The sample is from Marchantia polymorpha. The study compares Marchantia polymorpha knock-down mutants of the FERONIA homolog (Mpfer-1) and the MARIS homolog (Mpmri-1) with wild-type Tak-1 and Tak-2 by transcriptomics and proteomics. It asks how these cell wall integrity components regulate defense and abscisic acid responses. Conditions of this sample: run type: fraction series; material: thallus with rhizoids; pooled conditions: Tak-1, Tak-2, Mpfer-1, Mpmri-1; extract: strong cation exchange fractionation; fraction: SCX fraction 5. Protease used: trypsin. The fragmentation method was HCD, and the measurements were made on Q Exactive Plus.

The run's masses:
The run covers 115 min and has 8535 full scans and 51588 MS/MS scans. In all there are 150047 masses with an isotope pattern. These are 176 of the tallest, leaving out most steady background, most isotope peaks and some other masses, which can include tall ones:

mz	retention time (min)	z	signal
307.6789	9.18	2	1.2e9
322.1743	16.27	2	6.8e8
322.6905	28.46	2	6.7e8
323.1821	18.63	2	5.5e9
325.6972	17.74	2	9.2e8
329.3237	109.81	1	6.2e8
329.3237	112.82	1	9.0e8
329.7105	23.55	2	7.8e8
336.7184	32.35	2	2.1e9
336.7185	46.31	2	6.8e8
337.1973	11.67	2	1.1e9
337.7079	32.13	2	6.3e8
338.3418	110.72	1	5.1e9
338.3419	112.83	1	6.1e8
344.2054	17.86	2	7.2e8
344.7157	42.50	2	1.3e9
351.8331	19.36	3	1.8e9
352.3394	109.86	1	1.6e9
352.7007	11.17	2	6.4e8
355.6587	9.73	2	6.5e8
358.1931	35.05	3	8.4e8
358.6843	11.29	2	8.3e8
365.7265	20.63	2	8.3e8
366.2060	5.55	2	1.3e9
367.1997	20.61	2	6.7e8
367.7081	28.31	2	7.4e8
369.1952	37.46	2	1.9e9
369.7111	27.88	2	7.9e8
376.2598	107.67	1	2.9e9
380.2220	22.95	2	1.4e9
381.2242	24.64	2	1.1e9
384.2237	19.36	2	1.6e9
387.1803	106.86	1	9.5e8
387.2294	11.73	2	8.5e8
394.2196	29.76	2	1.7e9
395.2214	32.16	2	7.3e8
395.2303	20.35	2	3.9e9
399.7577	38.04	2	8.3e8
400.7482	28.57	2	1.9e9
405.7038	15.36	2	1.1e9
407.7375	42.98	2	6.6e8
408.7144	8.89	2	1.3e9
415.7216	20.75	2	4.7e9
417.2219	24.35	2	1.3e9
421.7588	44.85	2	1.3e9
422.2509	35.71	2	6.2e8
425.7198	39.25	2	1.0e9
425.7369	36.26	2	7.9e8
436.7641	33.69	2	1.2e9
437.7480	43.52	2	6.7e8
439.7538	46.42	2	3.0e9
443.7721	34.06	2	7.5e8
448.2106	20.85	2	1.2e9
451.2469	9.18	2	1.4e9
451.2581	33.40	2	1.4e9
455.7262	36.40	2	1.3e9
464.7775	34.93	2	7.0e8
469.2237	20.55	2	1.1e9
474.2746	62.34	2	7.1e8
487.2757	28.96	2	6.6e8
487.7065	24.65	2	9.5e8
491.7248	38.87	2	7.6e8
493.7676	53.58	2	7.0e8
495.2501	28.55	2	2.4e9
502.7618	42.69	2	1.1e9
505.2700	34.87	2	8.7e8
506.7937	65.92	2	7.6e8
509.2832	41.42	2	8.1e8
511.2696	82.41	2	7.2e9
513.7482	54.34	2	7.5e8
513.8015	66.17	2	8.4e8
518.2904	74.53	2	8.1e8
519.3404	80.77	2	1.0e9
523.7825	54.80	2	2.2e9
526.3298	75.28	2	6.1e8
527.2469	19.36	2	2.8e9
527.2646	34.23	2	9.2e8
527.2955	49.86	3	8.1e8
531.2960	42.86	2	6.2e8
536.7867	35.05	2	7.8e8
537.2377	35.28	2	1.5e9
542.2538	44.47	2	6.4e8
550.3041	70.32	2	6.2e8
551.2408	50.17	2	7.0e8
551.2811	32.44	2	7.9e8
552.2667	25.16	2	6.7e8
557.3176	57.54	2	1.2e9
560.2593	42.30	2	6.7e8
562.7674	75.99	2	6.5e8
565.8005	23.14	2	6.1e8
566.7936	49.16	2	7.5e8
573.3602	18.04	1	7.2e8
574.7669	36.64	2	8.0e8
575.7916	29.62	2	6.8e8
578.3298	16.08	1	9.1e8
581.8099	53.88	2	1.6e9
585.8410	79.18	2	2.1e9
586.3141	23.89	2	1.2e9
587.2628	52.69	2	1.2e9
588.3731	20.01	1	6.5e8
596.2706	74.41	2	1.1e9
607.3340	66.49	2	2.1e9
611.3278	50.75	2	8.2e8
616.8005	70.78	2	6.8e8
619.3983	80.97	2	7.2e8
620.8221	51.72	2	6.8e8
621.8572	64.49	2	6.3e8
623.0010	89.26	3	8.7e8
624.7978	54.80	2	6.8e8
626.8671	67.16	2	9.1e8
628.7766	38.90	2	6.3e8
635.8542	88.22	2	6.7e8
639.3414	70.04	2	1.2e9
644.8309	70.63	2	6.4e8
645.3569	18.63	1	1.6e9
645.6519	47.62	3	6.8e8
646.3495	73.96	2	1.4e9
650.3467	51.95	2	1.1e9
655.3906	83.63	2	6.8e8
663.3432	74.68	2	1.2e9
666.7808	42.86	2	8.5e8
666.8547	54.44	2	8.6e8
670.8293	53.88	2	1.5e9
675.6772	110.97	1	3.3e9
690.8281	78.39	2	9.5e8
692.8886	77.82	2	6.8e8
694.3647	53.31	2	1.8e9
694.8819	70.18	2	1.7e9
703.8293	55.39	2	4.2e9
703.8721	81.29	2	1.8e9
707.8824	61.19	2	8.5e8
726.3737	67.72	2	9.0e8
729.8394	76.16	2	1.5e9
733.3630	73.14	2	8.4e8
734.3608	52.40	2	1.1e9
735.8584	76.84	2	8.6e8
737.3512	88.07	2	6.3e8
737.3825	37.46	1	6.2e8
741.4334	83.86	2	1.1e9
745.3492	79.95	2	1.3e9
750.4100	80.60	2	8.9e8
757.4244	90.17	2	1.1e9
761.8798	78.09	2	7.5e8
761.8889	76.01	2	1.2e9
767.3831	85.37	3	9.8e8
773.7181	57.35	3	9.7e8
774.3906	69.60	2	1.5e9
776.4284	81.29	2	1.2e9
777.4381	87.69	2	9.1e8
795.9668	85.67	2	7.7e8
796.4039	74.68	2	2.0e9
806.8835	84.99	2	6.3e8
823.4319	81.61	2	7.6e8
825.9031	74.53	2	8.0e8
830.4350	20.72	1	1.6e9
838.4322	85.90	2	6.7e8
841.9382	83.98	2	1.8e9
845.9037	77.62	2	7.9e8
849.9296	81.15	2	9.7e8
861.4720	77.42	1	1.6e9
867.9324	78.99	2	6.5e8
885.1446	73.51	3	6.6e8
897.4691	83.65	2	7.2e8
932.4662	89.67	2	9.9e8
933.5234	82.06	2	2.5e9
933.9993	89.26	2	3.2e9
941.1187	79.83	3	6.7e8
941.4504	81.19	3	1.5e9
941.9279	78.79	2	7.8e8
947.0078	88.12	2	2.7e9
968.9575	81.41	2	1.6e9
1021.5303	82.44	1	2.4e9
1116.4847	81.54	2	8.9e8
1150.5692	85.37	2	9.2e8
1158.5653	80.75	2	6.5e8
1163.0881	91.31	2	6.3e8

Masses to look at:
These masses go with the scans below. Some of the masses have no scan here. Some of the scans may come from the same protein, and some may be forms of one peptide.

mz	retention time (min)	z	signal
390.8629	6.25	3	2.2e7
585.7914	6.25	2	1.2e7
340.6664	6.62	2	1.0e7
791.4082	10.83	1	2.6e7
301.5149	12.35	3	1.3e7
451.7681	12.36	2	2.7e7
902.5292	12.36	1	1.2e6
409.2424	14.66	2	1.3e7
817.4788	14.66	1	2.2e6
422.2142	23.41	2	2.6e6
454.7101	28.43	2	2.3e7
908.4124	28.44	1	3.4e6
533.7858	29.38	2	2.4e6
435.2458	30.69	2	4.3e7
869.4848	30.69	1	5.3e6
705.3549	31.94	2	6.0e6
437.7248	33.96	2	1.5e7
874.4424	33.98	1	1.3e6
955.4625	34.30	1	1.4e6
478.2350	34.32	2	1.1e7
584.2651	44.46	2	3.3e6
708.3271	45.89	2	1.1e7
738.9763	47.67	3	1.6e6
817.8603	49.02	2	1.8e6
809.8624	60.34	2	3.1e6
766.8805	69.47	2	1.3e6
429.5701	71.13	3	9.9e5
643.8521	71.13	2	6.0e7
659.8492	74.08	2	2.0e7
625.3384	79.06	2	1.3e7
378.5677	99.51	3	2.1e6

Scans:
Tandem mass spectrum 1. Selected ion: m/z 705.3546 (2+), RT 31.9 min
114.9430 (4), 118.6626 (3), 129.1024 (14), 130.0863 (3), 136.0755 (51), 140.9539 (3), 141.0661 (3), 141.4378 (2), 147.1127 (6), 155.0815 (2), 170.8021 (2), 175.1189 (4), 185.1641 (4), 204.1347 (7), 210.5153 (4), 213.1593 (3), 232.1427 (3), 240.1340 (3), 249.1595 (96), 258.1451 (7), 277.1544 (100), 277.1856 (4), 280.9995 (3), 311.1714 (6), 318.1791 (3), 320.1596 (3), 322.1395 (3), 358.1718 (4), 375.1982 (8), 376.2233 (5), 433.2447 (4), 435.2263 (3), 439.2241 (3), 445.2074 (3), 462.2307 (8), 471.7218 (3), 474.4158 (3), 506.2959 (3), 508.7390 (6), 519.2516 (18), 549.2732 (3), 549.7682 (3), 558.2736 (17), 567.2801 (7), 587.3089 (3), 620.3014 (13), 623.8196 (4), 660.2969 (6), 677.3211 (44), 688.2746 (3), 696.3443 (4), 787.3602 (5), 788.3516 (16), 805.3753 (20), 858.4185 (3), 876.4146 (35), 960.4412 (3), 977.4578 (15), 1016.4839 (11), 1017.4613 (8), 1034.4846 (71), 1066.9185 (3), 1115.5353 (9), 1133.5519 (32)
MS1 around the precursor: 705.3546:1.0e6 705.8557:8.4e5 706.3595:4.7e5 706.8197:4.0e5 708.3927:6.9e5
Ion assignments:
y1 +K: 147.11
y2 +G: 204.13
y3 +N: 318.18
y4 +G: 375.20
y5 +S: 462.23
y6 +G: 519.25
y7 +T: 620.30
y8 +G: 677.32
y9 +Q: 805.38
y10 +A: 876.41
y11 +T: 977.46
y12 +G: 1034.48
y13 +V: 1133.55
y13^2: 567.28
y14^2 +L: 623.82
b2 +YL: 277.15
b3 +V: 376.22
b4 +G: 433.24
y1-H2O: 129.10
y1-NH3: 130.09
y4-NH3: 358.17
y5-NH3: 445.21
y8-NH3: 660.30
y9-NH3: 788.35
y11-NH3: 960.44
y12-H2O: 1016.48
y12-NH3: 1017.46
y12-H2O^2: 508.74
y13-H2O: 1115.54
y13-H2O^2: 558.27
a2: 249.16
parent-H2O^2: 696.34
int LV-CO: 185.16
int LV: 213.16
int VGT-H2O: 240.13
int VGT: 258.15
immonium Y: 136.08
Top candidate: YLVGTAQGTGSGNGK (0.99)

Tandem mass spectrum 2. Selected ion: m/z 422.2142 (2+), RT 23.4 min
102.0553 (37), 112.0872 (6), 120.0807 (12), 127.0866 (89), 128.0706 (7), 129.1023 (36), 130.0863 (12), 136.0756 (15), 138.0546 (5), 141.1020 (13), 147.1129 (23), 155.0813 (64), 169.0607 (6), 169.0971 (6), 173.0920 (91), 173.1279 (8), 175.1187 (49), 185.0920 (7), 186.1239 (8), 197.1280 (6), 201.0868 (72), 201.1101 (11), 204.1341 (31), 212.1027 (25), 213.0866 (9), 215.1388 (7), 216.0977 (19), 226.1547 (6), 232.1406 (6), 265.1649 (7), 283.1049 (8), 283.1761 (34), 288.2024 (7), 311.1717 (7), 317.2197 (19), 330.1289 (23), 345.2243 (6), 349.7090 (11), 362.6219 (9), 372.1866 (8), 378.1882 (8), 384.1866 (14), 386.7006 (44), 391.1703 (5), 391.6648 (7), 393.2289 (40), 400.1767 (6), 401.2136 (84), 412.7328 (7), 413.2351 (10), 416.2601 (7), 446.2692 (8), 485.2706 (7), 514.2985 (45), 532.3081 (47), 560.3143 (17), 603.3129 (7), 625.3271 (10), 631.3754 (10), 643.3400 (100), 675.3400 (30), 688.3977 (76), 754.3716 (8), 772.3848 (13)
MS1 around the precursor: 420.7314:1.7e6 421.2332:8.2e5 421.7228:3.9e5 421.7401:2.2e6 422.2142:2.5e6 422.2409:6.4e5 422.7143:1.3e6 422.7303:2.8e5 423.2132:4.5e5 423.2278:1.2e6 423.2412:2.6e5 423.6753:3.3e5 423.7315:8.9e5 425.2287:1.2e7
Ion assignments:
y1 +R: 175.12
y3 +PE: 401.21
y4 +L: 514.30
y5 +E: 643.34
y6 +E: 772.38
b2 +AE: 201.09
b3 +E: 330.13
y3-NH3: 384.19
y5-H2O: 625.33
y6-H2O: 754.37
a2: 173.09
immonium E: 102.06
immonium R-NH3: 112.09
Top candidate: AEELPER (0.99)

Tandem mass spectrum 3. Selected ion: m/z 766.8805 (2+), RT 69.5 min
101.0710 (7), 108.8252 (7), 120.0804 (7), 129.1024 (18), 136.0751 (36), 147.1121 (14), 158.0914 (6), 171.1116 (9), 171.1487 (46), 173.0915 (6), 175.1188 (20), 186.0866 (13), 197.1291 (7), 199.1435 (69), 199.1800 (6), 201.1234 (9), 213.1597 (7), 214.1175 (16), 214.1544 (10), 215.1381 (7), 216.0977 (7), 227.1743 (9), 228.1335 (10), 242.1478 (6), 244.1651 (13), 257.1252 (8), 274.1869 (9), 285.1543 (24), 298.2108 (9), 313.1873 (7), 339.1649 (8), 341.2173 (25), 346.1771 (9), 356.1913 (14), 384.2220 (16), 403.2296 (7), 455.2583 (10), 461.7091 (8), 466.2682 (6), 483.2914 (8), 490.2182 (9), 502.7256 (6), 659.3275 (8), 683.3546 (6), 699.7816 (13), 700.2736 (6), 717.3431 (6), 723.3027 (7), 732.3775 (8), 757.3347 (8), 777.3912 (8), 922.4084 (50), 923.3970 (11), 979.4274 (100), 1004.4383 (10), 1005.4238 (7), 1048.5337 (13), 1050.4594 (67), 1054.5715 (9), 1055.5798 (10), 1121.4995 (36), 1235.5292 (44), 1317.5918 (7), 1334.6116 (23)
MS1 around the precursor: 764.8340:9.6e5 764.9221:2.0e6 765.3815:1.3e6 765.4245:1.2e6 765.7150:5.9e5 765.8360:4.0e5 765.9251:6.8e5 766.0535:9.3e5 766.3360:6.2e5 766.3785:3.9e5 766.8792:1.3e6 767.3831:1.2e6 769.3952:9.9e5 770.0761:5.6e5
Ion assignments:
y1 +R: 175.12
y2 +V: 274.19
y3 +E: 403.23
y7: 922.41
y7^2: 461.71
y8 +G: 979.43
y8^2: 490.22
y9 +A: 1050.46
y10 +A: 1121.50
y12 +VN: 1334.61
y13^2 +V: 717.34
b2 +VV: 199.14
b3 +V: 298.21
b5 +NA: 483.29
y1-NH3: 158.09
y12-NH3: 1317.59
b5-NH3: 466.27
a2: 171.15
int NA: 186.09
int VN: 214.12
int NAA: 257.13
int VNA: 285.15
int VVN: 313.19
int VNAA: 356.19
int VVNA: 384.22
immonium F: 120.08
Top candidate: VVVNAAGPFC(cam)DEVR (0.99)

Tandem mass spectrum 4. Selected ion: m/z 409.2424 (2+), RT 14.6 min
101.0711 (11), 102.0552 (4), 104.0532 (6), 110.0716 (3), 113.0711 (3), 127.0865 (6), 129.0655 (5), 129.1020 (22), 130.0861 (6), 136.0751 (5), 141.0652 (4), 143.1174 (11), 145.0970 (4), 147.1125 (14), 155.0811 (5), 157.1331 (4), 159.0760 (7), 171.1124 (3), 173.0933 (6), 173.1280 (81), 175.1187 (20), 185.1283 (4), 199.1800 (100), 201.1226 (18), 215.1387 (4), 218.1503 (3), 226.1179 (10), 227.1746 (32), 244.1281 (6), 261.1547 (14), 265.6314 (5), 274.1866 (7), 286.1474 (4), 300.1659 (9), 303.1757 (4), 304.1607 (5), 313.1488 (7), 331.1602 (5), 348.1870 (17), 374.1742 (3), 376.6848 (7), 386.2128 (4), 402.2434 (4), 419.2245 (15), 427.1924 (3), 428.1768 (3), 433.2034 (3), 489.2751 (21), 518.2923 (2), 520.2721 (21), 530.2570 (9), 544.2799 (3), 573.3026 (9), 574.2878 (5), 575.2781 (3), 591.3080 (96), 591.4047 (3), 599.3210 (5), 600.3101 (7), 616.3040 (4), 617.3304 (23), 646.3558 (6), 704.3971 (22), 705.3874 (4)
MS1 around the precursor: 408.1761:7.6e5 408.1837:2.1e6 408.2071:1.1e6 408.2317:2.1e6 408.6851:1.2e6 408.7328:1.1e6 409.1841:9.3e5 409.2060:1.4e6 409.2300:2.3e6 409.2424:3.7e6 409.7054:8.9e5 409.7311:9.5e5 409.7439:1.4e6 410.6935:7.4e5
Ion assignments:
y1 +K: 147.11
y2 +N: 261.15
y3 +S: 348.19
y4 +A: 419.22
y5 +T: 520.27
y6 +A: 591.31
y7 +L: 704.40
b2 +LL: 227.17
y1-H2O: 129.10
y1-NH3: 130.09
y2-NH3: 244.13
y3-NH3: 331.16
y6-H2O: 573.30
y6-NH3: 574.29
a2: 199.18
int AS-H2O: 141.07
int AT-CO: 145.10
int AT-H2O: 155.08
int LA-CO: 157.13
int AS: 159.08
int AT: 173.09
int LA: 185.13
Top candidate: LLATASNK (0.99)

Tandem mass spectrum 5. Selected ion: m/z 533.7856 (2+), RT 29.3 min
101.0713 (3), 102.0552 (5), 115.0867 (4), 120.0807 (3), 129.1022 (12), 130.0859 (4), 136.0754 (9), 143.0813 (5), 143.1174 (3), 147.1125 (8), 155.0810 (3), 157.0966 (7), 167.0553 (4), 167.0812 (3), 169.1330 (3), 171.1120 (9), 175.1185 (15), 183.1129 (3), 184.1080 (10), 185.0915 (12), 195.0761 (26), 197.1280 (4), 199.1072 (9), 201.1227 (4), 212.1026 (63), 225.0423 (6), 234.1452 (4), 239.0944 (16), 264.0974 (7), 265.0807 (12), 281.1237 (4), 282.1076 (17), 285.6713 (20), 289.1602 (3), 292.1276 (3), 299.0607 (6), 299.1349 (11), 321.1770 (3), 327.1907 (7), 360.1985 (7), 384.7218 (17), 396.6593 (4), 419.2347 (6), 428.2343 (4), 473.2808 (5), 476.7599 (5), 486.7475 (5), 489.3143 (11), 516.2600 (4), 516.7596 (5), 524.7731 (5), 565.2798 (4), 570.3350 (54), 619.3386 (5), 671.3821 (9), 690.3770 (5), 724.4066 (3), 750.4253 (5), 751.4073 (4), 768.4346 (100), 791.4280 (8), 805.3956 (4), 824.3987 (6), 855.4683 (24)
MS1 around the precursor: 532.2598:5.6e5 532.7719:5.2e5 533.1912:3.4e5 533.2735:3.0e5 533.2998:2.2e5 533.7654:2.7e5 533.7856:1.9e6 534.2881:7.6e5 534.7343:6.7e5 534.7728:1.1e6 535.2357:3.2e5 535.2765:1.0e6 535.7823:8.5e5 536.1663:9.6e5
Ion assignments:
y1 +R: 175.12
y2 +N: 289.16
y3 +A: 360.20
y4 +L: 473.28
y5 +P: 570.34
y5^2: 285.67
y6 +T: 671.38
y7 +P: 768.43
y7^2: 384.72
y8 +S: 855.47
y8^2: 428.23
y9^2 +P: 476.76
b2 +NP: 212.10
b3 +S: 299.13
y6-H2O^2: 327.19
y7-H2O: 750.43
y7-NH3: 751.41
y8-H2O^2: 419.23
b2-NH3: 195.08
b3-H2O: 281.12
b3-NH3: 282.11
a2: 184.11
int PS-CO: 157.10
int PS-H2O: 167.08
int PT-CO: 171.11
int PS: 185.09
int PT: 199.11
Top candidate: NPSPTPLANR (0.99)

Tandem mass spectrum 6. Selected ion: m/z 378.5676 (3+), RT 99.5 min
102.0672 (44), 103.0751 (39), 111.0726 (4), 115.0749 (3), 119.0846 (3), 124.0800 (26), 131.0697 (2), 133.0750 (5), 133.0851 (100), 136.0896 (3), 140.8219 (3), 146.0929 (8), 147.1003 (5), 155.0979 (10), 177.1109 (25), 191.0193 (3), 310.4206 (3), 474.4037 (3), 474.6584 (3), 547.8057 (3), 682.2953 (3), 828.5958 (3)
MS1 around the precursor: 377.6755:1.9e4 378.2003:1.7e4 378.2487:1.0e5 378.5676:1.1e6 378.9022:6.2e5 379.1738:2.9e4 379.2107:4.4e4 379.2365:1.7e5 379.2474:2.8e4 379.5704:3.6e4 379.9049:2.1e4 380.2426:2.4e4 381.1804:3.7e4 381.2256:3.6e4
Ion assignments: none made
Top candidate: none found

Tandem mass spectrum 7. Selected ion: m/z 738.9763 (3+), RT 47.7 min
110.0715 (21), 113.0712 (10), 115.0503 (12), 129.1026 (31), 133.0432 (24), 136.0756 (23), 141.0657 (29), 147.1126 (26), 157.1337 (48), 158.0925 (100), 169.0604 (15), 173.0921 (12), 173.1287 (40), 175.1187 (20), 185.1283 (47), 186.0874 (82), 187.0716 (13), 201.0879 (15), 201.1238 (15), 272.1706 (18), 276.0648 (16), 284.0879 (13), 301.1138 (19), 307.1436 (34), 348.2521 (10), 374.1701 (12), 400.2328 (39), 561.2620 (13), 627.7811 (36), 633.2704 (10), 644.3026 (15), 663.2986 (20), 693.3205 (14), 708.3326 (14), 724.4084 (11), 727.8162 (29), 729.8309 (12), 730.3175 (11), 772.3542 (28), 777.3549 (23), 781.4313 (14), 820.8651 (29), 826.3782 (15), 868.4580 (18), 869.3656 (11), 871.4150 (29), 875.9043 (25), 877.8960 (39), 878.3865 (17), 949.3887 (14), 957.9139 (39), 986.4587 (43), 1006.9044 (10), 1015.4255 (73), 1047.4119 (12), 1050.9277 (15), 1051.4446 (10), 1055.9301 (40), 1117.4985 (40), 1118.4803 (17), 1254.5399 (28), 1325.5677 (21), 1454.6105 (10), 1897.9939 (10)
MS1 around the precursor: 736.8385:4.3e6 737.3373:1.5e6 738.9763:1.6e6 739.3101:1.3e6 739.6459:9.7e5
Ion assignments:
y1 +R: 175.12
y2 +P: 272.17
y3 +Q: 400.23
y5 +ED: 644.30
y6 +Q: 772.35
y7 +V: 871.42
y8 +D: 986.46
y9 +M: 1117.50
y10 +H: 1254.54
y10^2: 627.78
y11 +A: 1325.57
y11^2: 663.30
y12 +E: 1454.61
y12^2: 727.82
y13^2 +V: 777.35
y14^2 +S: 820.87
y15^2 +N: 877.90
y16^2 +C(cam): 957.91
y17^2 +D: 1015.43
y18^2 +A: 1050.93
b2 +NA: 186.09
b3 +D: 301.11
y15-NH3^2: 869.37
y16-NH3^2: 949.39
y17-NH3^2: 1006.90
b2-NH3: 169.06
b3-NH3: 284.09
a2: 158.09
int EA-CO: 173.09
int AD: 187.07
int EA: 201.09
int DC(cam): 276.06
immonium H: 110.07
immonium C(cam): 133.04
Top candidate: NADC(cam)NSVEAHMDVQEDQPR (0.99)

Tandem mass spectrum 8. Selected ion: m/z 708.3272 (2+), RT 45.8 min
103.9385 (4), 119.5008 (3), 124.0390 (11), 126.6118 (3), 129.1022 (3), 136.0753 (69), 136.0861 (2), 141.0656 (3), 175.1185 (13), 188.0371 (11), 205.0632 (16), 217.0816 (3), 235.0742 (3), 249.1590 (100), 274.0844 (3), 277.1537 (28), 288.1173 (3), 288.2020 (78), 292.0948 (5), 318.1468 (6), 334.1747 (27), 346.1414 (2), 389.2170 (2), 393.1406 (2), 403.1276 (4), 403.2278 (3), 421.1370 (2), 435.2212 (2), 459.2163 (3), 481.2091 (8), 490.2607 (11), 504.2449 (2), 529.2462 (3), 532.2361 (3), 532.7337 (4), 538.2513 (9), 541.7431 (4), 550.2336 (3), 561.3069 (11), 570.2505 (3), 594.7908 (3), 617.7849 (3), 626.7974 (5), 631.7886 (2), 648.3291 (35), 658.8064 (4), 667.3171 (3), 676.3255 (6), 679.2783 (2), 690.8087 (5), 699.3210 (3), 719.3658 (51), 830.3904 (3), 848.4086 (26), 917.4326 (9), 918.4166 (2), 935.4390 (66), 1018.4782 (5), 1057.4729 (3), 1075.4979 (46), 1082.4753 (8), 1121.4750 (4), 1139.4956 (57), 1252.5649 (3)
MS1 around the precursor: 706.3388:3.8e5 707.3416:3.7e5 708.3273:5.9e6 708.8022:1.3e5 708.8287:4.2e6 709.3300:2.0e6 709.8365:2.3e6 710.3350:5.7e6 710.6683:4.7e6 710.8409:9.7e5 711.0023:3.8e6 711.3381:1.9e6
Ion assignments:
y1 +R: 175.12
y2 +I: 288.20
y3 +D: 403.23
y4 +S: 490.26
y6 +SA: 648.33
y7 +A: 719.37
y8 +E: 848.41
y9 +S: 935.44
y10 +M(ox): 1082.48
y10^2: 541.74
y11 +G: 1139.50
y11^2: 570.25
y12^2 +L: 626.80
b2 +YL: 277.15
b3 +G: 334.17
b4 +M(ox): 481.21
y8-H2O: 830.39
y9-H2O: 917.43
y9-NH3: 918.42
y9-H2O^2: 459.22
y10-CH4SO: 1018.48
y10-H2O^2: 532.73
y11-CH4SO: 1075.50
y11-H2O: 1121.48
y11-CH4SO^2: 538.25
y12-CH4SO^2: 594.79
y12-H2O^2: 617.78
b5-CH4SO: 504.24
b5-H2O: 550.23
b6-H2O: 679.28
a2: 249.16
parent-CH4SO^2: 676.33
parent-H2O^2: 699.32
int GM(ox): 205.06
int SE: 217.08
int M(ox)S: 235.07
int GM(ox)S-H2O: 274.08
int SEA: 288.12
int GM(ox)S: 292.09
int LGM(ox): 318.15
int GM(ox)SE: 421.14
immonium Y: 136.08
Top candidate: YLGM(ox)SEASASDIR (0.99)

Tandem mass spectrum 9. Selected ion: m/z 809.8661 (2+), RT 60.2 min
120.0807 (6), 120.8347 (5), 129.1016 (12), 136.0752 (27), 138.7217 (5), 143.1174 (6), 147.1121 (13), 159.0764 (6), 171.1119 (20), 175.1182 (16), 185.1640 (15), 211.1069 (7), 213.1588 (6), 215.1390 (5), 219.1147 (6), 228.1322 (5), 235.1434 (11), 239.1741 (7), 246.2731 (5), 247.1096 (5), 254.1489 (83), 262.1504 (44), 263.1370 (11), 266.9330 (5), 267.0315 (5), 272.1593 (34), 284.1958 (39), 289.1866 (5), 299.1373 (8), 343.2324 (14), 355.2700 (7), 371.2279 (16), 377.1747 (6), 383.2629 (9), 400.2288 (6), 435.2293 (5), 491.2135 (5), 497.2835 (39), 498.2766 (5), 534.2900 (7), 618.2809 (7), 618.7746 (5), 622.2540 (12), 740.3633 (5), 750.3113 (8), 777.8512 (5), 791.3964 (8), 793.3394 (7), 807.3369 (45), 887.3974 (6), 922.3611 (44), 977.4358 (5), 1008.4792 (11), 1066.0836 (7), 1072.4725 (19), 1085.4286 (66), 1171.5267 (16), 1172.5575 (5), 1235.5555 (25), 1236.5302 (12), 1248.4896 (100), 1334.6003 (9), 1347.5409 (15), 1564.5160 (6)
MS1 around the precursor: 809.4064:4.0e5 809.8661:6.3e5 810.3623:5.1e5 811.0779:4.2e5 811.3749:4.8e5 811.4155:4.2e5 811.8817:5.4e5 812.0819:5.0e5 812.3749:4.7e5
Ion assignments:
y1 +R: 175.12
y2 +S: 262.15
y3 +D: 377.17
y4 +N: 491.21
y5 +M: 622.25
y6 +Q: 750.31
y7 +G: 807.34
y8 +D: 922.36
y9 +Y: 1085.43
y10 +Y: 1248.49
y11 +V: 1347.54
b2 +GT: 159.08
b3 +L: 272.16
b4 +V: 371.23
b5 +Y: 534.29
b3-H2O: 254.15
a4: 343.23
int LV-CO: 185.16
int LV: 213.16
int TL: 215.14
int VY-CO: 235.14
int VY: 263.14
immonium Y: 136.08
Top candidate: GTLVYYDGQMNDSR (0.99)

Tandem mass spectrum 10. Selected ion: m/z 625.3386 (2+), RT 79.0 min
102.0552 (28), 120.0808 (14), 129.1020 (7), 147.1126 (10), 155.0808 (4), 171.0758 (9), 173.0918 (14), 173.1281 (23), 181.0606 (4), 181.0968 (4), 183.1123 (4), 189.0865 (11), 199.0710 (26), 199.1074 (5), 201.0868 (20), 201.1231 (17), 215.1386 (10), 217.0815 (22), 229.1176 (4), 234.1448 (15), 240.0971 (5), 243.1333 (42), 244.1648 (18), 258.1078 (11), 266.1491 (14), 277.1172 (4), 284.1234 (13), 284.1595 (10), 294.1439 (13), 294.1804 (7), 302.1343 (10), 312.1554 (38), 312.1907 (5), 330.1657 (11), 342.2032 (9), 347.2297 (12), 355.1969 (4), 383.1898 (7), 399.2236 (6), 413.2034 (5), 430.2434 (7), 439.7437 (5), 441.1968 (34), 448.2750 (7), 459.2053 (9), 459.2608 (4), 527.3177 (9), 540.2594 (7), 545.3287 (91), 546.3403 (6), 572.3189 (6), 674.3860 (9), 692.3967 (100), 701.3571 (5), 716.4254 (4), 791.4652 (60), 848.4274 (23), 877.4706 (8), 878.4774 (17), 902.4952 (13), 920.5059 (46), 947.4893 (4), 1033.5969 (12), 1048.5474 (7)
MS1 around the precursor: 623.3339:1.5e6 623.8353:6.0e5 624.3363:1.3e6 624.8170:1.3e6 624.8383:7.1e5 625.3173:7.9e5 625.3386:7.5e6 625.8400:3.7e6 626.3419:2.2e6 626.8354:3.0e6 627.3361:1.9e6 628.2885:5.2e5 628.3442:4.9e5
Ion assignments:
y1 +K: 147.11
y2 +S: 234.14
y3 +L: 347.23
y4 +T: 448.28
y5 +P: 545.33
y6 +F: 692.40
y7 +V: 791.47
y8 +E: 920.51
y9 +L: 1033.60
b2 +ES: 217.08
b3 +L: 330.17
b4 +E: 459.21
y1-H2O: 129.10
y5-H2O: 527.32
y6-H2O: 674.39
y8-H2O: 902.50
b2-H2O: 199.07
b3-H2O: 312.16
b4-H2O: 441.20
a1: 102.06
a2: 189.09
int SL-CO: 173.13
int PT-H2O: 181.10
int SL-H2O: 183.11
int PT: 199.11
int SL: 201.12
int TL: 215.14
int EV: 229.12
int LE: 243.13
int PTL-H2O: 294.18
int PTL: 312.19
int LEV: 342.20
int PTLS: 399.22
int FPTL: 459.26
immonium F: 120.08
Top candidate: ESLEVFPTLSK (0.99)

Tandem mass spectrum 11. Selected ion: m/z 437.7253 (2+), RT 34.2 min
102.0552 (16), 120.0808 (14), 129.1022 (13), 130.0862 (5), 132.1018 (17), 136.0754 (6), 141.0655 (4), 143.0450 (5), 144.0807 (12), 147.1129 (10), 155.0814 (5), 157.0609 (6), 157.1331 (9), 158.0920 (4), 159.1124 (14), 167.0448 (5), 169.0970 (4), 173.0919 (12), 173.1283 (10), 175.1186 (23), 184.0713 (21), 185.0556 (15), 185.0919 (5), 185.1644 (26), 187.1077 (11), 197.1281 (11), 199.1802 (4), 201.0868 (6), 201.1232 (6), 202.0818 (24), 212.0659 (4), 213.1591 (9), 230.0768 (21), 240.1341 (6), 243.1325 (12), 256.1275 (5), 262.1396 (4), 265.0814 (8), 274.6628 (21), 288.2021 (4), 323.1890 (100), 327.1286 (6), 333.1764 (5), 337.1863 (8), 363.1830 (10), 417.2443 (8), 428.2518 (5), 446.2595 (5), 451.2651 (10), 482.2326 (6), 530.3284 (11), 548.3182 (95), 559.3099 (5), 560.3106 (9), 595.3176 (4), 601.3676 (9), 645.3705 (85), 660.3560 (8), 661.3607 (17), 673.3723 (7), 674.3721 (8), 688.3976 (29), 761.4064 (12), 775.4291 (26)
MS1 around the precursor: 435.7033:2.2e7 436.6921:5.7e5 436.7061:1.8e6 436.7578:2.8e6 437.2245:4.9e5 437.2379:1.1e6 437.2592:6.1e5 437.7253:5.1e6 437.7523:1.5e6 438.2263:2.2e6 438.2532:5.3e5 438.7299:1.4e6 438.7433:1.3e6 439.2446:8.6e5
Ion assignments:
y1 +R: 175.12
y2 +I: 288.20
y3 +Y: 451.27
y4 +P: 548.32
y4^2: 274.66
y5 +P: 645.37
y5^2: 323.19
b2 +ND: 230.08
b3 +P: 327.13
y1-NH3: 158.09
b2-H2O: 212.07
a2: 202.08
immonium Y: 136.08
Top candidate: NDPPYIR (0.99)

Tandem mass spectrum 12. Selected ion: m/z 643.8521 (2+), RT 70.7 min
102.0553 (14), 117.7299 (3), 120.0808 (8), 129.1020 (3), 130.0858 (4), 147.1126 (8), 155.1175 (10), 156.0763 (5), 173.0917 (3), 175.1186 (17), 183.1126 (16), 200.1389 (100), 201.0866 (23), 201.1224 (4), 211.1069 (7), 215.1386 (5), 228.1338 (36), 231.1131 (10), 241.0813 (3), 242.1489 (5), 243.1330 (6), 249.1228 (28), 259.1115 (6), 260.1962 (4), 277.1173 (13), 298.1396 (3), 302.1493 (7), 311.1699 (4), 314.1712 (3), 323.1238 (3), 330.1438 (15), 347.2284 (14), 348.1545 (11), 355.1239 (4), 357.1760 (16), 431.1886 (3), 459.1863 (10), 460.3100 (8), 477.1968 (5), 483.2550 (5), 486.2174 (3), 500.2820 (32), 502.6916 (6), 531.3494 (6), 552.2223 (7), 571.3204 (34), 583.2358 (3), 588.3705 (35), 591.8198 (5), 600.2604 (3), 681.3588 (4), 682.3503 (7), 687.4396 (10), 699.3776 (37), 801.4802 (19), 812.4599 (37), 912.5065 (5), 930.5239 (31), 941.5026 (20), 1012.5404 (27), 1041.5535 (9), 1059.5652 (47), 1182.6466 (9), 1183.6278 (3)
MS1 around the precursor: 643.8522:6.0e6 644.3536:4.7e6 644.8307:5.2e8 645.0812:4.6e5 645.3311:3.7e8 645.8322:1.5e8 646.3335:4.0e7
Ion assignments:
y1 +K: 147.11
y2 +I: 260.20
y3 +S: 347.23
y4 +L: 460.31
y5 +A: 531.35
y6 +G: 588.37
y7 +V: 687.44
y8 +N: 801.48
y9 +E: 930.52
y10 +E: 1059.57
b2 +NL: 228.13
b3 +E: 357.18
b4 +E: 486.22
b5 +N: 600.26
y1-H2O: 129.10
y1-NH3: 130.09
y9-H2O: 912.51
y10-H2O: 1041.55
b2-NH3: 211.11
b5-NH3: 583.24
a2: 200.14
int LS-H2O: 183.11
int LS: 201.12
int LE-CO: 215.14
int GAL: 242.15
int LE: 243.13
immonium E: 102.06
Top candidate: NLEENVGALSIK (0.99)
Likely also present: EFAELQAPIDR, charge 2, m/z 644.83; its peaks: y1 175.12, b2 277.12, b3 348.15, b4 477.20, y4 500.28, y5 571.32, y6 699.38, y7 812.46, y8 941.50, y9 1012.54

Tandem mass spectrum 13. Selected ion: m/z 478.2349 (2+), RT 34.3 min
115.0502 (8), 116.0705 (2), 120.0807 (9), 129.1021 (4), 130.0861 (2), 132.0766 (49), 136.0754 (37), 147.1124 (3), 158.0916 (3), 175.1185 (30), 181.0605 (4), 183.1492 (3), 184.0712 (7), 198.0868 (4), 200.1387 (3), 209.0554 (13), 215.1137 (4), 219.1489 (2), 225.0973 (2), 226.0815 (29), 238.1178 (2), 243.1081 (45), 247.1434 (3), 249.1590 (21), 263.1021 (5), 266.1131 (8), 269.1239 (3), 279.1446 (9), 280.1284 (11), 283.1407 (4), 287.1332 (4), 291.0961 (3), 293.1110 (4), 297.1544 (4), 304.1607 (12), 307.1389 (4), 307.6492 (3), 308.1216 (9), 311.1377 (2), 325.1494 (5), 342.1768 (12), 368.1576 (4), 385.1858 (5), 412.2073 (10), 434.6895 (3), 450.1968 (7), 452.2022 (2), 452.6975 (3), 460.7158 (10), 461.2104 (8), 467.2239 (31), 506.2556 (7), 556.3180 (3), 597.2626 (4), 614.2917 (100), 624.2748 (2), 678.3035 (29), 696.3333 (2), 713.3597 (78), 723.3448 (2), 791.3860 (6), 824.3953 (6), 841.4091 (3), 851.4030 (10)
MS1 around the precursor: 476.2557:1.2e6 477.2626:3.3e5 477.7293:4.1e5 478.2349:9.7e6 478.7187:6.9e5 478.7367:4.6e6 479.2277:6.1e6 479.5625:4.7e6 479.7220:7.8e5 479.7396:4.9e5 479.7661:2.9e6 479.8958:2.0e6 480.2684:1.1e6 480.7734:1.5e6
Ion assignments:
y1 +R: 175.12
y2 +E: 304.16
y3 +Y: 467.22
y4 +F: 614.29
y4^2: 307.65
y5 +V: 713.36
b2 +NQ: 243.11
b3 +V: 342.18
y1-NH3: 158.09
y2-NH3: 287.13
y3-NH3: 450.20
y4-NH3: 597.26
y5-NH3: 696.33
y6-NH3: 824.40
y6-H2O^2: 412.21
b2-H2O: 225.10
b2-NH3: 226.08
b3-NH3: 325.15
a2: 215.11
int VF-CO: 219.15
int VF: 247.14
int FY-CO: 283.14
int YE: 293.11
int FY: 311.14
immonium F: 120.08
immonium Y: 136.08
Top candidate: NQVFYER (0.99)

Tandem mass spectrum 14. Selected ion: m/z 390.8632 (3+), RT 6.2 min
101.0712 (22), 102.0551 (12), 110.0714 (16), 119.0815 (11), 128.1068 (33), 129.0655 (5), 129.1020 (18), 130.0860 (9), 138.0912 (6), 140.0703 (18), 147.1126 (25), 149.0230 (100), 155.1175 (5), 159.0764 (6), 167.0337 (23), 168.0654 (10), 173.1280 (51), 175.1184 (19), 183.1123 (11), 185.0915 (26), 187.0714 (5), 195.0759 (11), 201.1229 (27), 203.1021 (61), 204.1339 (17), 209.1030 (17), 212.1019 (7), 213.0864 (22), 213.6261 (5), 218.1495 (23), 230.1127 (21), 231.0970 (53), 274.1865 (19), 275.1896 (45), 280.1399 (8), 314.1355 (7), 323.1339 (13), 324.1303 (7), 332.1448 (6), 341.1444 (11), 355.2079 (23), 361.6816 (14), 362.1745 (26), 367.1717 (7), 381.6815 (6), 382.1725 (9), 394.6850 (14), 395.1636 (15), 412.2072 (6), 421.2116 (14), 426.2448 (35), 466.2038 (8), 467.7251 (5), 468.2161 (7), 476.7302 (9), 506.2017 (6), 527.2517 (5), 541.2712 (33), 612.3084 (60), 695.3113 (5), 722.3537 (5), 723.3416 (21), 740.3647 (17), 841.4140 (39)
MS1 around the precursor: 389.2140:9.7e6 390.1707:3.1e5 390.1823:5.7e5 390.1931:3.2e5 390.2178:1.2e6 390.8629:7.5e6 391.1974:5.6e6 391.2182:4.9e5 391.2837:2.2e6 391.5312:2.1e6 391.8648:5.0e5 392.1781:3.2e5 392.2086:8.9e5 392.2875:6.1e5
Ion assignments:
y1 +K: 147.11
y2 +A: 218.15
y3 +H: 355.21
y4 +A: 426.24
y4^2: 213.63
y5 +D: 541.27
y6 +A: 612.31
y7 +Q: 740.36
y8 +T: 841.41
y8^2: 421.21
b2 +VT: 201.12
y1-H2O: 129.10
y1-NH3: 130.09
y7-H2O: 722.35
y7-NH3: 723.34
y7-H2O^2: 361.68
y7-NH3^2: 362.17
y8-H2O^2: 412.21
y9-H2O^2: 476.73
y10-H2O^2: 527.25
b2-H2O: 183.11
b9-H2O^2: 468.22
a2: 173.13
int AD-CO: 159.08
int AD: 187.07
int TE-CO: 203.10
int AH: 209.10
int TQ-H2O: 212.10
int TE-H2O: 213.09
int TQ: 230.11
int TE: 231.10
int AHA: 280.14
int TET-H2O: 314.14
int DAH: 324.13
int TET: 332.14
int ADAH: 395.16
immonium Q: 101.07
immonium E: 102.06
immonium H: 110.07
Top candidate: VTETQADAHAK (0.99)

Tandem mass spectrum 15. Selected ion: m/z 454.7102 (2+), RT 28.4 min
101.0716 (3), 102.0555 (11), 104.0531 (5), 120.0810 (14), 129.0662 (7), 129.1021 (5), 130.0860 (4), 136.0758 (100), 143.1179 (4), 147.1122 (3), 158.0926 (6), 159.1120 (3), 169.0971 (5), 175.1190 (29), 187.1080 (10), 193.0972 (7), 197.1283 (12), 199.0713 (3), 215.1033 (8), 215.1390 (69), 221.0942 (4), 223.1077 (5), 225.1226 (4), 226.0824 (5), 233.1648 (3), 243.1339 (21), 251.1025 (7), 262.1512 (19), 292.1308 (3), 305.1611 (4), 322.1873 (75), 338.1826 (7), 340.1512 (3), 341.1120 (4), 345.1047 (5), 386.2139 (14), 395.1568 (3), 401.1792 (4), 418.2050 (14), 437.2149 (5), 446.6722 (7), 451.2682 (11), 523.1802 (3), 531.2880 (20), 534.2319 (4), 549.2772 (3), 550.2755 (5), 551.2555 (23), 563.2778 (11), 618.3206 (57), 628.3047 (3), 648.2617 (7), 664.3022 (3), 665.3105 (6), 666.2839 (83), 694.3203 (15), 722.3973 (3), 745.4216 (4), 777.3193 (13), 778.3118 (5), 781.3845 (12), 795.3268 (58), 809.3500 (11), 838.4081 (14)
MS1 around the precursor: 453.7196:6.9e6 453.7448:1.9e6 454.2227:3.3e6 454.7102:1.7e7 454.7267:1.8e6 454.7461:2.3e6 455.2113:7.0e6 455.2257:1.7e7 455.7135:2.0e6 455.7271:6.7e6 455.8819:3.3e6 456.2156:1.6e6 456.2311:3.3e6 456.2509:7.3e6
Ion assignments:
y1 +R: 175.12
y2 +F: 322.19
y3 +D: 437.21
y4 +N: 551.26
y5 +D: 666.28
y6 +E: 795.33
b2 +LE: 243.13
y1-NH3: 158.09
y2-NH3: 305.16
y4-NH3: 534.23
y6-H2O: 777.32
b2-H2O: 225.12
b3-H2O: 340.15
a2: 215.14
int DND: 345.10
immonium E: 102.06
immonium F: 120.08
Top candidate: LEDNDFR (0.99)

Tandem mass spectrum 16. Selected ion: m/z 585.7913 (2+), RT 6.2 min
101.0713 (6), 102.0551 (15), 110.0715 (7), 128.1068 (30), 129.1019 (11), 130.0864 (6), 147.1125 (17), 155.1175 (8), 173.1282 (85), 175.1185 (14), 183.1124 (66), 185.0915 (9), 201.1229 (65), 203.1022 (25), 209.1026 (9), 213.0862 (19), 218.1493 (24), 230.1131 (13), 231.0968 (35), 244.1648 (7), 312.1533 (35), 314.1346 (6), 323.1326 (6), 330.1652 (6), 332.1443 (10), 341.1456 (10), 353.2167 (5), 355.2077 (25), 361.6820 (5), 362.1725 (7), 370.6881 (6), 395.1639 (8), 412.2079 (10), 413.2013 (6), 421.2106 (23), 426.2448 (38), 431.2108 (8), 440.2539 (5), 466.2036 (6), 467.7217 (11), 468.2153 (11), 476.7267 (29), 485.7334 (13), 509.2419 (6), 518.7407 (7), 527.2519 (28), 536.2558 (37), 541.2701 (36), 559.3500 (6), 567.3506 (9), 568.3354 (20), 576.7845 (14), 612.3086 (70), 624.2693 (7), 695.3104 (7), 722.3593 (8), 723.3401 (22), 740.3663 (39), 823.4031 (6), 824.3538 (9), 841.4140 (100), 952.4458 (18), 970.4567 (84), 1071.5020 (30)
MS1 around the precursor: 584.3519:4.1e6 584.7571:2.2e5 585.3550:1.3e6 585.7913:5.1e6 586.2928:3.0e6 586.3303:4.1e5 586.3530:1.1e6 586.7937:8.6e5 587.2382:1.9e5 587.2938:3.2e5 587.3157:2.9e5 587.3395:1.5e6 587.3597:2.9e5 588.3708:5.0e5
The same neutral mass as scan 14, at another charge and at about the same time. The peaks in common include that scan's y2, y3, y4, y5, y6, y7, y8 and y8^2.
Ion assignments:
y1 +K: 147.11
y2 +A: 218.15
y3 +H: 355.21
y4 +A: 426.24
y5 +D: 541.27
y6 +A: 612.31
y7 +Q: 740.37
y7^2: 370.69
y8 +T: 841.41
y8^2: 421.21
y9 +E: 970.46
y9^2: 485.73
y10 +T: 1071.50
y10^2: 536.26
b2 +VT: 201.12
b3 +E: 330.17
b4 +T: 431.21
y1-H2O: 129.10
y1-NH3: 130.09
y7-H2O: 722.36
y7-NH3: 723.34
y7-H2O^2: 361.68
y7-NH3^2: 362.17
y8-H2O: 823.40
y8-H2O^2: 412.21
y9-H2O: 952.45
y9-H2O^2: 476.73
y10-H2O^2: 527.25
b2-H2O: 183.11
b3-H2O: 312.15
b4-H2O: 413.20
b9-H2O^2: 468.22
a2: 173.13
parent-H2O^2: 576.78
int TE-CO: 203.10
int AH: 209.10
int TE-H2O: 213.09
int TQ: 230.11
int TE: 231.10
int TET-H2O: 314.13
int TET: 332.14
int ADAH: 395.16
immonium Q: 101.07
immonium E: 102.06
immonium H: 110.07
Top candidate: VTETQADAHAK (0.99)

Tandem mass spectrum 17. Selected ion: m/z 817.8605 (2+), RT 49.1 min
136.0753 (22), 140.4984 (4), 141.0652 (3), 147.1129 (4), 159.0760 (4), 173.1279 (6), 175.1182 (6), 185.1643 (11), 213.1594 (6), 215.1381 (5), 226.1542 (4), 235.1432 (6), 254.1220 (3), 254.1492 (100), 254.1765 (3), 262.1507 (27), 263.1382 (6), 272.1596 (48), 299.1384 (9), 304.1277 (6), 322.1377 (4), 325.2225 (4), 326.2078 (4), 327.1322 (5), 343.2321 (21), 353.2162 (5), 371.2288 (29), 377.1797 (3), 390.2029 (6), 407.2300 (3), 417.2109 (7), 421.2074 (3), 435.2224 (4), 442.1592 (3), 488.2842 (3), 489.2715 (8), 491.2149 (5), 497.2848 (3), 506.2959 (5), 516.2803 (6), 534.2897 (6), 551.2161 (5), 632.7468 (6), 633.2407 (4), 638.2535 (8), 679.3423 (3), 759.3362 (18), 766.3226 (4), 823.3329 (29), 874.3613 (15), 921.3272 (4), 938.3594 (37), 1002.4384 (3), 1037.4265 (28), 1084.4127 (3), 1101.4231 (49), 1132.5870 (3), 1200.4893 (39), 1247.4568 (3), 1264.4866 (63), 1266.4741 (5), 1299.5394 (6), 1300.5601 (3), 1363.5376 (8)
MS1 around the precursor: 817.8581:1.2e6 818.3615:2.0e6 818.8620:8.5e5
Compared with scan 9, the neutral mass is about 15.99 Da heavier. Recurring here: scan 9's b2, b3, b4, b5, y1, y2, y3 and y4. Moved by the same mass: scan 9's y5 to 638.25, y7 to 823.33, y8 to 938.36, y9 to 1101.42, y10 to 1264.49.
Ion assignments:
y1 +R: 175.12
y2 +S: 262.15
y3 +D: 377.18
y4 +N: 491.21
y5 +M(ox): 638.25
y7 +GQ: 823.33
y8 +D: 938.36
y9 +Y: 1101.42
y9^2: 551.22
y10 +Y: 1264.49
y10^2: 632.75
b2 +GT: 159.08
b3 +L: 272.16
b4 +V: 371.23
b5 +Y: 534.29
y7-CH4SO: 759.34
y8-CH4SO: 874.36
y8-NH3: 921.33
y9-CH4SO: 1037.43
y10-CH4SO: 1200.49
y10-NH3: 1247.46
b2-H2O: 141.07
b3-H2O: 254.15
b4-H2O: 353.22
b5-H2O: 516.28
b6-H2O: 679.34
a4: 343.23
a5: 506.30
int LV-CO: 185.16
int LV: 213.16
int TL: 215.14
int VY-CO: 235.14
int VY: 263.14
int YY-CO: 299.14
int YY: 327.13
int YYD: 442.16
immonium Y: 136.08
Top candidate: GTLVYYDGQM(ox)NDSR (0.99)

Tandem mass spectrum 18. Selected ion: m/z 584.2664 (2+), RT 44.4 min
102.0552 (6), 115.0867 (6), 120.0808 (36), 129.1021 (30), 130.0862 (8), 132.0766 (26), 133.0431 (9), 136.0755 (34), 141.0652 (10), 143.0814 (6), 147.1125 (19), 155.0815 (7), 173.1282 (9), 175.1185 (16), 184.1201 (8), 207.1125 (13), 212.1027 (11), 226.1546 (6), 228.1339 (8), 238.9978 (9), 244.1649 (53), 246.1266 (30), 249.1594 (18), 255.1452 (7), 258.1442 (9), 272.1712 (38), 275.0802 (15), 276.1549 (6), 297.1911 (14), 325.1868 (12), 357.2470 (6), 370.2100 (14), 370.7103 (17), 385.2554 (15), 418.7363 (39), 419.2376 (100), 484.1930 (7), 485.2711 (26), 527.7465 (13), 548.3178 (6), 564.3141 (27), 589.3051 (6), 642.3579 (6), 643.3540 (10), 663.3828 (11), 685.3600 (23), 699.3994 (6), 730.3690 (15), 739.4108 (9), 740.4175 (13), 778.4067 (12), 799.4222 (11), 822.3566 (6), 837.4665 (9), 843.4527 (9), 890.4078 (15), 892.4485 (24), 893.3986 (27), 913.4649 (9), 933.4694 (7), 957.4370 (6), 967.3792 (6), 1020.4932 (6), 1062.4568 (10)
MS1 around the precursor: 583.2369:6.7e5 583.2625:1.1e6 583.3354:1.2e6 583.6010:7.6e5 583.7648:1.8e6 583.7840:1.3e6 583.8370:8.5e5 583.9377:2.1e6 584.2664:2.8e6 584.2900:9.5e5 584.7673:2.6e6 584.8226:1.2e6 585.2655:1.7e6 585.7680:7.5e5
Ion assignments: none made
Top candidate: not identified

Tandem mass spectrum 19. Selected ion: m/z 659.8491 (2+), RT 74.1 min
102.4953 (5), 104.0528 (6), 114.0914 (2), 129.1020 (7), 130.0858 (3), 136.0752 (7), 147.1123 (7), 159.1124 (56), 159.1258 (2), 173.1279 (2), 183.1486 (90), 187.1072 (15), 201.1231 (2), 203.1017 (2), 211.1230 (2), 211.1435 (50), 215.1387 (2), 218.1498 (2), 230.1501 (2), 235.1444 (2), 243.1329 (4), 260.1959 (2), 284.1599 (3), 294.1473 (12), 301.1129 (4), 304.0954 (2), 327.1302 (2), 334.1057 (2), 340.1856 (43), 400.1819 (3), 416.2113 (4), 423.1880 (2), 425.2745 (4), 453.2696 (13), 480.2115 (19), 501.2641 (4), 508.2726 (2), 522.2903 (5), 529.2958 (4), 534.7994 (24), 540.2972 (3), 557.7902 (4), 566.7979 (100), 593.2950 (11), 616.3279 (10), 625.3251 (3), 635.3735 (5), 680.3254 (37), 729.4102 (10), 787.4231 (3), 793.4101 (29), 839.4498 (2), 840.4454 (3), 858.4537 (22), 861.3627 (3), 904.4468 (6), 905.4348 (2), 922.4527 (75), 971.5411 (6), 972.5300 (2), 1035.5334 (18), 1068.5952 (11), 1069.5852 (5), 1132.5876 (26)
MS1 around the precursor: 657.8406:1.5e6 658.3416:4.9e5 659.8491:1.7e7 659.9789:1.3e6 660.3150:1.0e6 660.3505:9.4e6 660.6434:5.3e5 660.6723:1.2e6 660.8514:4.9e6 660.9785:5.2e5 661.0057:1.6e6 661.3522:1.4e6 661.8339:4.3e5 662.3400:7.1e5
Ion assignments:
y1 +K: 147.11
y2 +M(ox): 294.15
y3 +E: 423.19
y4 +G: 480.21
y5 +I: 593.30
y6 +S: 680.33
y7 +I: 793.41
y8 +E: 922.45
y9 +I: 1035.53
y10 +P: 1132.59
y10^2: 566.80
y11^2 +V: 616.33
b2 +SV: 187.11
b3 +P: 284.16
y1-H2O: 129.10
y1-NH3: 130.09
y2-CH4SO: 230.15
y4-CH4SO: 416.21
y5-CH4SO: 529.30
y7-CH4SO: 729.41
y8-CH4SO: 858.45
y8-H2O: 904.45
y9-CH4SO: 971.54
y10-CH4SO: 1068.60
y10-CH4SO^2: 534.80
y10-H2O^2: 557.79
b5-H2O: 508.27
a2: 159.11
int IS-CO: 173.13
int PI-CO: 183.15
int IS: 201.12
int PI: 211.14
int IE-CO: 215.14
int IE: 243.13
int GEM(ox): 334.11
int PIE: 340.19
int PIEI: 453.27
int PIEIS: 540.30
immonium M: 104.05
Top candidate: SVPIEISIGEM(ox)K (0.99)

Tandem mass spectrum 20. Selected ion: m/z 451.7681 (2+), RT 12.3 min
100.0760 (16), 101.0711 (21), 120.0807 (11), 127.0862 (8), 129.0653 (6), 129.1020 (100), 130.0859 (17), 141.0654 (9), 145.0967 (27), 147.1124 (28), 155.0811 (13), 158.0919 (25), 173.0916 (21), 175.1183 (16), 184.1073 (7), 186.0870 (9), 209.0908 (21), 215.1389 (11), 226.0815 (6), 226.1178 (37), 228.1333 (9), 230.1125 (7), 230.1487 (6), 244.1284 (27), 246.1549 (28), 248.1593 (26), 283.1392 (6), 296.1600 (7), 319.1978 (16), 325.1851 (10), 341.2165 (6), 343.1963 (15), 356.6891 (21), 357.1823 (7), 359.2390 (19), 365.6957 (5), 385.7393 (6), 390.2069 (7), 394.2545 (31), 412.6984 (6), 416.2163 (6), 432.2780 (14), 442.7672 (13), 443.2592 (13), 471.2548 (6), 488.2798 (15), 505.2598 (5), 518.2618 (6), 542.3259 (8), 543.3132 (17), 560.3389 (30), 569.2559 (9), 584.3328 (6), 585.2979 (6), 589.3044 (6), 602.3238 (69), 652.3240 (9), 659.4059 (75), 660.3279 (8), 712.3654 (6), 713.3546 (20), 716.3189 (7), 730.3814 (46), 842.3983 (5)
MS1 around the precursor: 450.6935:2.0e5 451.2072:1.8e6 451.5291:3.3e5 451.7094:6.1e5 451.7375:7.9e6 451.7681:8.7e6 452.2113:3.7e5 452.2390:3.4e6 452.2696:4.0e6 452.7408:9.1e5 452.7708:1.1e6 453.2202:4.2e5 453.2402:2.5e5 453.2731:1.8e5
Ion assignments:
y1 +K: 147.11
y2 +T: 248.16
y3 +A: 319.20
y4 +I: 432.28
y5 +Q: 560.34
y6 +V: 659.41
y7^2 +K: 394.25
b2 +DK: 244.13
b3 +V: 343.20
b4 +Q: 471.25
b5 +I: 584.33
y1-H2O: 129.10
y1-NH3: 130.09
y2-H2O: 230.15
y5-H2O: 542.33
y5-NH3: 543.31
y7-NH3^2: 385.74
b2-H2O: 226.12
b3-H2O: 325.19
parent-NH3^2: 443.26
int VQI: 341.22
immonium Q: 101.07
Top candidate: DKVQIATK (0.99)

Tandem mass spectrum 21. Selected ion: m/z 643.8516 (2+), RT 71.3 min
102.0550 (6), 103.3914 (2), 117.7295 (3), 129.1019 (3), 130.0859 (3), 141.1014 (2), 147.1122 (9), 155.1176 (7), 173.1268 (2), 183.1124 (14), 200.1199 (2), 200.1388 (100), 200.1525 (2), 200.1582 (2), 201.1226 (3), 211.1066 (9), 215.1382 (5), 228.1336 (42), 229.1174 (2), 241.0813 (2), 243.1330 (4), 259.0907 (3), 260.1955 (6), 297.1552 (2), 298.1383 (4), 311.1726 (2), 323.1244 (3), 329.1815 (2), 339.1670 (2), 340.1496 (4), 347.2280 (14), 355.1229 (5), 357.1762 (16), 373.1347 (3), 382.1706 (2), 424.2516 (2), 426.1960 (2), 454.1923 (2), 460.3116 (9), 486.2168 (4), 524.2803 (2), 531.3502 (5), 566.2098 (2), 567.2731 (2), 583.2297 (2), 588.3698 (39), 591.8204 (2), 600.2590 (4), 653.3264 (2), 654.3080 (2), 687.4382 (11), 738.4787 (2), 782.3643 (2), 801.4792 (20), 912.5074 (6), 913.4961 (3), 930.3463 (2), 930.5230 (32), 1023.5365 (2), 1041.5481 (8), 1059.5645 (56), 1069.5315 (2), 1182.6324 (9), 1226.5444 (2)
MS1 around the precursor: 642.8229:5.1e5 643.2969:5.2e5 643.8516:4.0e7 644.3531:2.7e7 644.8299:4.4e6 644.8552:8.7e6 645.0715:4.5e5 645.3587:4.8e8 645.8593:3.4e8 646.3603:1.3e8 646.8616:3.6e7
The same precursor as scan 12. The peaks in common include scan 12's y3, y4, y5, y6, y7, y8, y9 and y10.
Ion assignments:
y1 +K: 147.11
y2 +I: 260.20
y3 +S: 347.23
y4 +L: 460.31
y5 +A: 531.35
y6 +G: 588.37
y7 +V: 687.44
y8 +N: 801.48
y9 +E: 930.52
y10 +E: 1059.56
b2 +NL: 228.13
b3 +E: 357.18
b4 +E: 486.22
b5 +N: 600.26
y1-H2O: 129.10
y1-NH3: 130.09
y9-H2O: 912.51
y9-NH3: 913.50
y10-H2O: 1041.55
b2-NH3: 211.11
b3-H2O: 339.17
b3-NH3: 340.15
b5-NH3: 583.23
a2: 200.14
a3: 329.18
int LS-CO: 173.13
int LS-H2O: 183.11
int LS: 201.12
int LE-CO: 215.14
int EE-H2O: 241.08
int LE: 243.13
int EE: 259.09
int EEN-H2O: 355.12
int EEN: 373.13
immonium E: 102.06
Top candidate: NLEENVGALSIK (0.99)

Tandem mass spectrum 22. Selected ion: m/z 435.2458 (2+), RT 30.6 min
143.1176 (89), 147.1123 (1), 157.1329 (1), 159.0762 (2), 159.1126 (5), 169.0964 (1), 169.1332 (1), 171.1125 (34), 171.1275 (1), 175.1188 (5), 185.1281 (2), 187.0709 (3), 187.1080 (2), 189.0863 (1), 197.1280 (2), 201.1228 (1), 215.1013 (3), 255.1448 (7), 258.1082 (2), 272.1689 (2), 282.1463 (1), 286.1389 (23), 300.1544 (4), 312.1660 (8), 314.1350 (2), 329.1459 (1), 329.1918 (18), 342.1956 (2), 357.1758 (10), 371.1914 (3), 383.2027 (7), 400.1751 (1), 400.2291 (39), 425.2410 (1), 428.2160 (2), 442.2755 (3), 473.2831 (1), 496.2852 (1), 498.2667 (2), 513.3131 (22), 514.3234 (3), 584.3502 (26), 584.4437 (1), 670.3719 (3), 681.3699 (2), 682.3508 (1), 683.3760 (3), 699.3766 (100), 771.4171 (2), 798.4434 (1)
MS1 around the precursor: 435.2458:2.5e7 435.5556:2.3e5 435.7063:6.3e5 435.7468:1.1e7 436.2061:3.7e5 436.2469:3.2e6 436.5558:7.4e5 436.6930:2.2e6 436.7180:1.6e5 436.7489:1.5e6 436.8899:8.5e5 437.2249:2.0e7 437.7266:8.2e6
Ion assignments:
y1 +R: 175.12
y2 +P: 272.17
y3 +G: 329.19
y4 +A: 400.23
y5 +I: 513.31
y6 +A: 584.35
y7 +D: 699.38
y8 +V: 798.44
b2 +AV: 171.11
b3 +D: 286.14
b4 +A: 357.18
y2-NH3: 255.14
y3-NH3: 312.17
y4-NH3: 383.20
y5-NH3: 496.29
y7-H2O: 681.37
y7-NH3: 682.35
a2: 143.12
int AI-CO: 157.13
int DA-CO: 159.08
int AI: 185.13
int DA: 187.07
int VD-CO: 187.11
int VD: 215.10
int DAI: 300.15
int DAIA: 371.19
Top candidate: AVDAIAGPR (0.99)

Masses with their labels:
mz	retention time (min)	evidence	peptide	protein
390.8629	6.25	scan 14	VTETQADAHAK	Uncharacterized protein (A0A176VBY7)
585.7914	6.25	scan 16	VTETQADAHAK	Uncharacterized protein (A0A176VBY7)
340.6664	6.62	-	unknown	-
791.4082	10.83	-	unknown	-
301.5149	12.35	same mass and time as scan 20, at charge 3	DKVQIATK	NADP-dependent oxidoreductase domain-containing protein (A0A176VKX2)
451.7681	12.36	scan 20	DKVQIATK	NADP-dependent oxidoreductase domain-containing protein (A0A176VKX2)
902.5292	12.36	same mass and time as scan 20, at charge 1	DKVQIATK	NADP-dependent oxidoreductase domain-containing protein (A0A176VKX2)
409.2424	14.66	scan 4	LLATASNK	Uncharacterized protein (A0A176VBY7)
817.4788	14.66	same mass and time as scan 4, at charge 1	LLATASNK	Uncharacterized protein (A0A176VBY7)
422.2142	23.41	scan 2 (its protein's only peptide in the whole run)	AEELPER	SGNH hydrolase-type esterase domain-containing protein (A0AAF6BLI6) (rests on one peptide)
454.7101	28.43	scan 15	LEDNDFR	NADP-dependent oxidoreductase domain-containing protein (A0A176VKX2)
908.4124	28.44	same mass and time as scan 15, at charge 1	LEDNDFR	NADP-dependent oxidoreductase domain-containing protein (A0A176VKX2)
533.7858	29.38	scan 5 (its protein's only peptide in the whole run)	NPSPTPLANR	Uncharacterized protein (A0A176WIQ6) (rests on one peptide)
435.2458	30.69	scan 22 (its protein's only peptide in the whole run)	AVDAIAGPR	CHCH domain-containing protein (A0AAF6BIK3) (rests on one peptide)
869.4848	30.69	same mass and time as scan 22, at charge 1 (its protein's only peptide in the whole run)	AVDAIAGPR	CHCH domain-containing protein (A0AAF6BIK3) (rests on one peptide)
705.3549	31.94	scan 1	YLVGTAQGTGSGNGK	Uncharacterized protein (A0A176VBY7)
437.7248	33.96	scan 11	NDPPYIR	NADP-dependent oxidoreductase domain-containing protein (A0A176VKX2)
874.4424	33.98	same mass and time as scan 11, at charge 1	NDPPYIR	NADP-dependent oxidoreductase domain-containing protein (A0A176VKX2)
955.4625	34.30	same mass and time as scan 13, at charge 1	NQVFYER	NADP-dependent oxidoreductase domain-containing protein (A0A176VKX2)
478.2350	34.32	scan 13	NQVFYER	NADP-dependent oxidoreductase domain-containing protein (A0A176VKX2)
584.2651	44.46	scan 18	unknown	-
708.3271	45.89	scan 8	YLGM(ox)SEASASDIR	NADP-dependent oxidoreductase domain-containing protein (A0A176VKX2)
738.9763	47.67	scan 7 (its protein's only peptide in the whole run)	NADC(cam)NSVEAHMDVQEDQPR	Methyltransferase FkbM domain-containing protein (A0A176VND2) (rests on one peptide)
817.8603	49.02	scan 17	GTLVYYDGQM(ox)NDSR	Glycerol-3-phosphate dehydrogenase (A0A176W3Q3)
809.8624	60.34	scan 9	GTLVYYDGQMNDSR	Glycerol-3-phosphate dehydrogenase (A0A176W3Q3)
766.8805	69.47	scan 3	VVVNAAGPFC(cam)DEVR	Glycerol-3-phosphate dehydrogenase (A0A176W3Q3)
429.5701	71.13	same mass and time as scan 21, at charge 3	NLEENVGALSIK	NADP-dependent oxidoreductase domain-containing protein (A0A176VKX2)
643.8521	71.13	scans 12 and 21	NLEENVGALSIK	NADP-dependent oxidoreductase domain-containing protein (A0A176VKX2)
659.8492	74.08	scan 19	SVPIEISIGEM(ox)K	NADP-dependent oxidoreductase domain-containing protein (A0A176VKX2)
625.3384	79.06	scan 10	ESLEVFPTLSK	Glycerol-3-phosphate dehydrogenase (A0A176W3Q3)
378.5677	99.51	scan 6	unknown	-

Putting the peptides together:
- Scans 1, 4, 14 and 16: 3 peptides of Uncharacterized protein (AXG93_2727s1260, A0A176VBY7). These scans cover residues 274-281, 345-355 and 360-374 of its 499 residues.
- Scans 3, 9, 10 and 17: 3 peptides of Glycerol-3-phosphate dehydrogenase (AXG93_3337s1090, A0A176W3Q3). These scans cover residues 202-212, 222-235 and 289-302 of its 631 residues.
- Scans 8, 11, 12, 13, 15, 19, 20 and 21: 7 peptides of NADP-dependent oxidoreductase domain-containing protein (AXG93_4905s1160, A0A176VKX2). These scans cover residues 82-89, 105-111, 137-148, 158-170, 226-232, 247-253 and 291-302 of its 347 residues.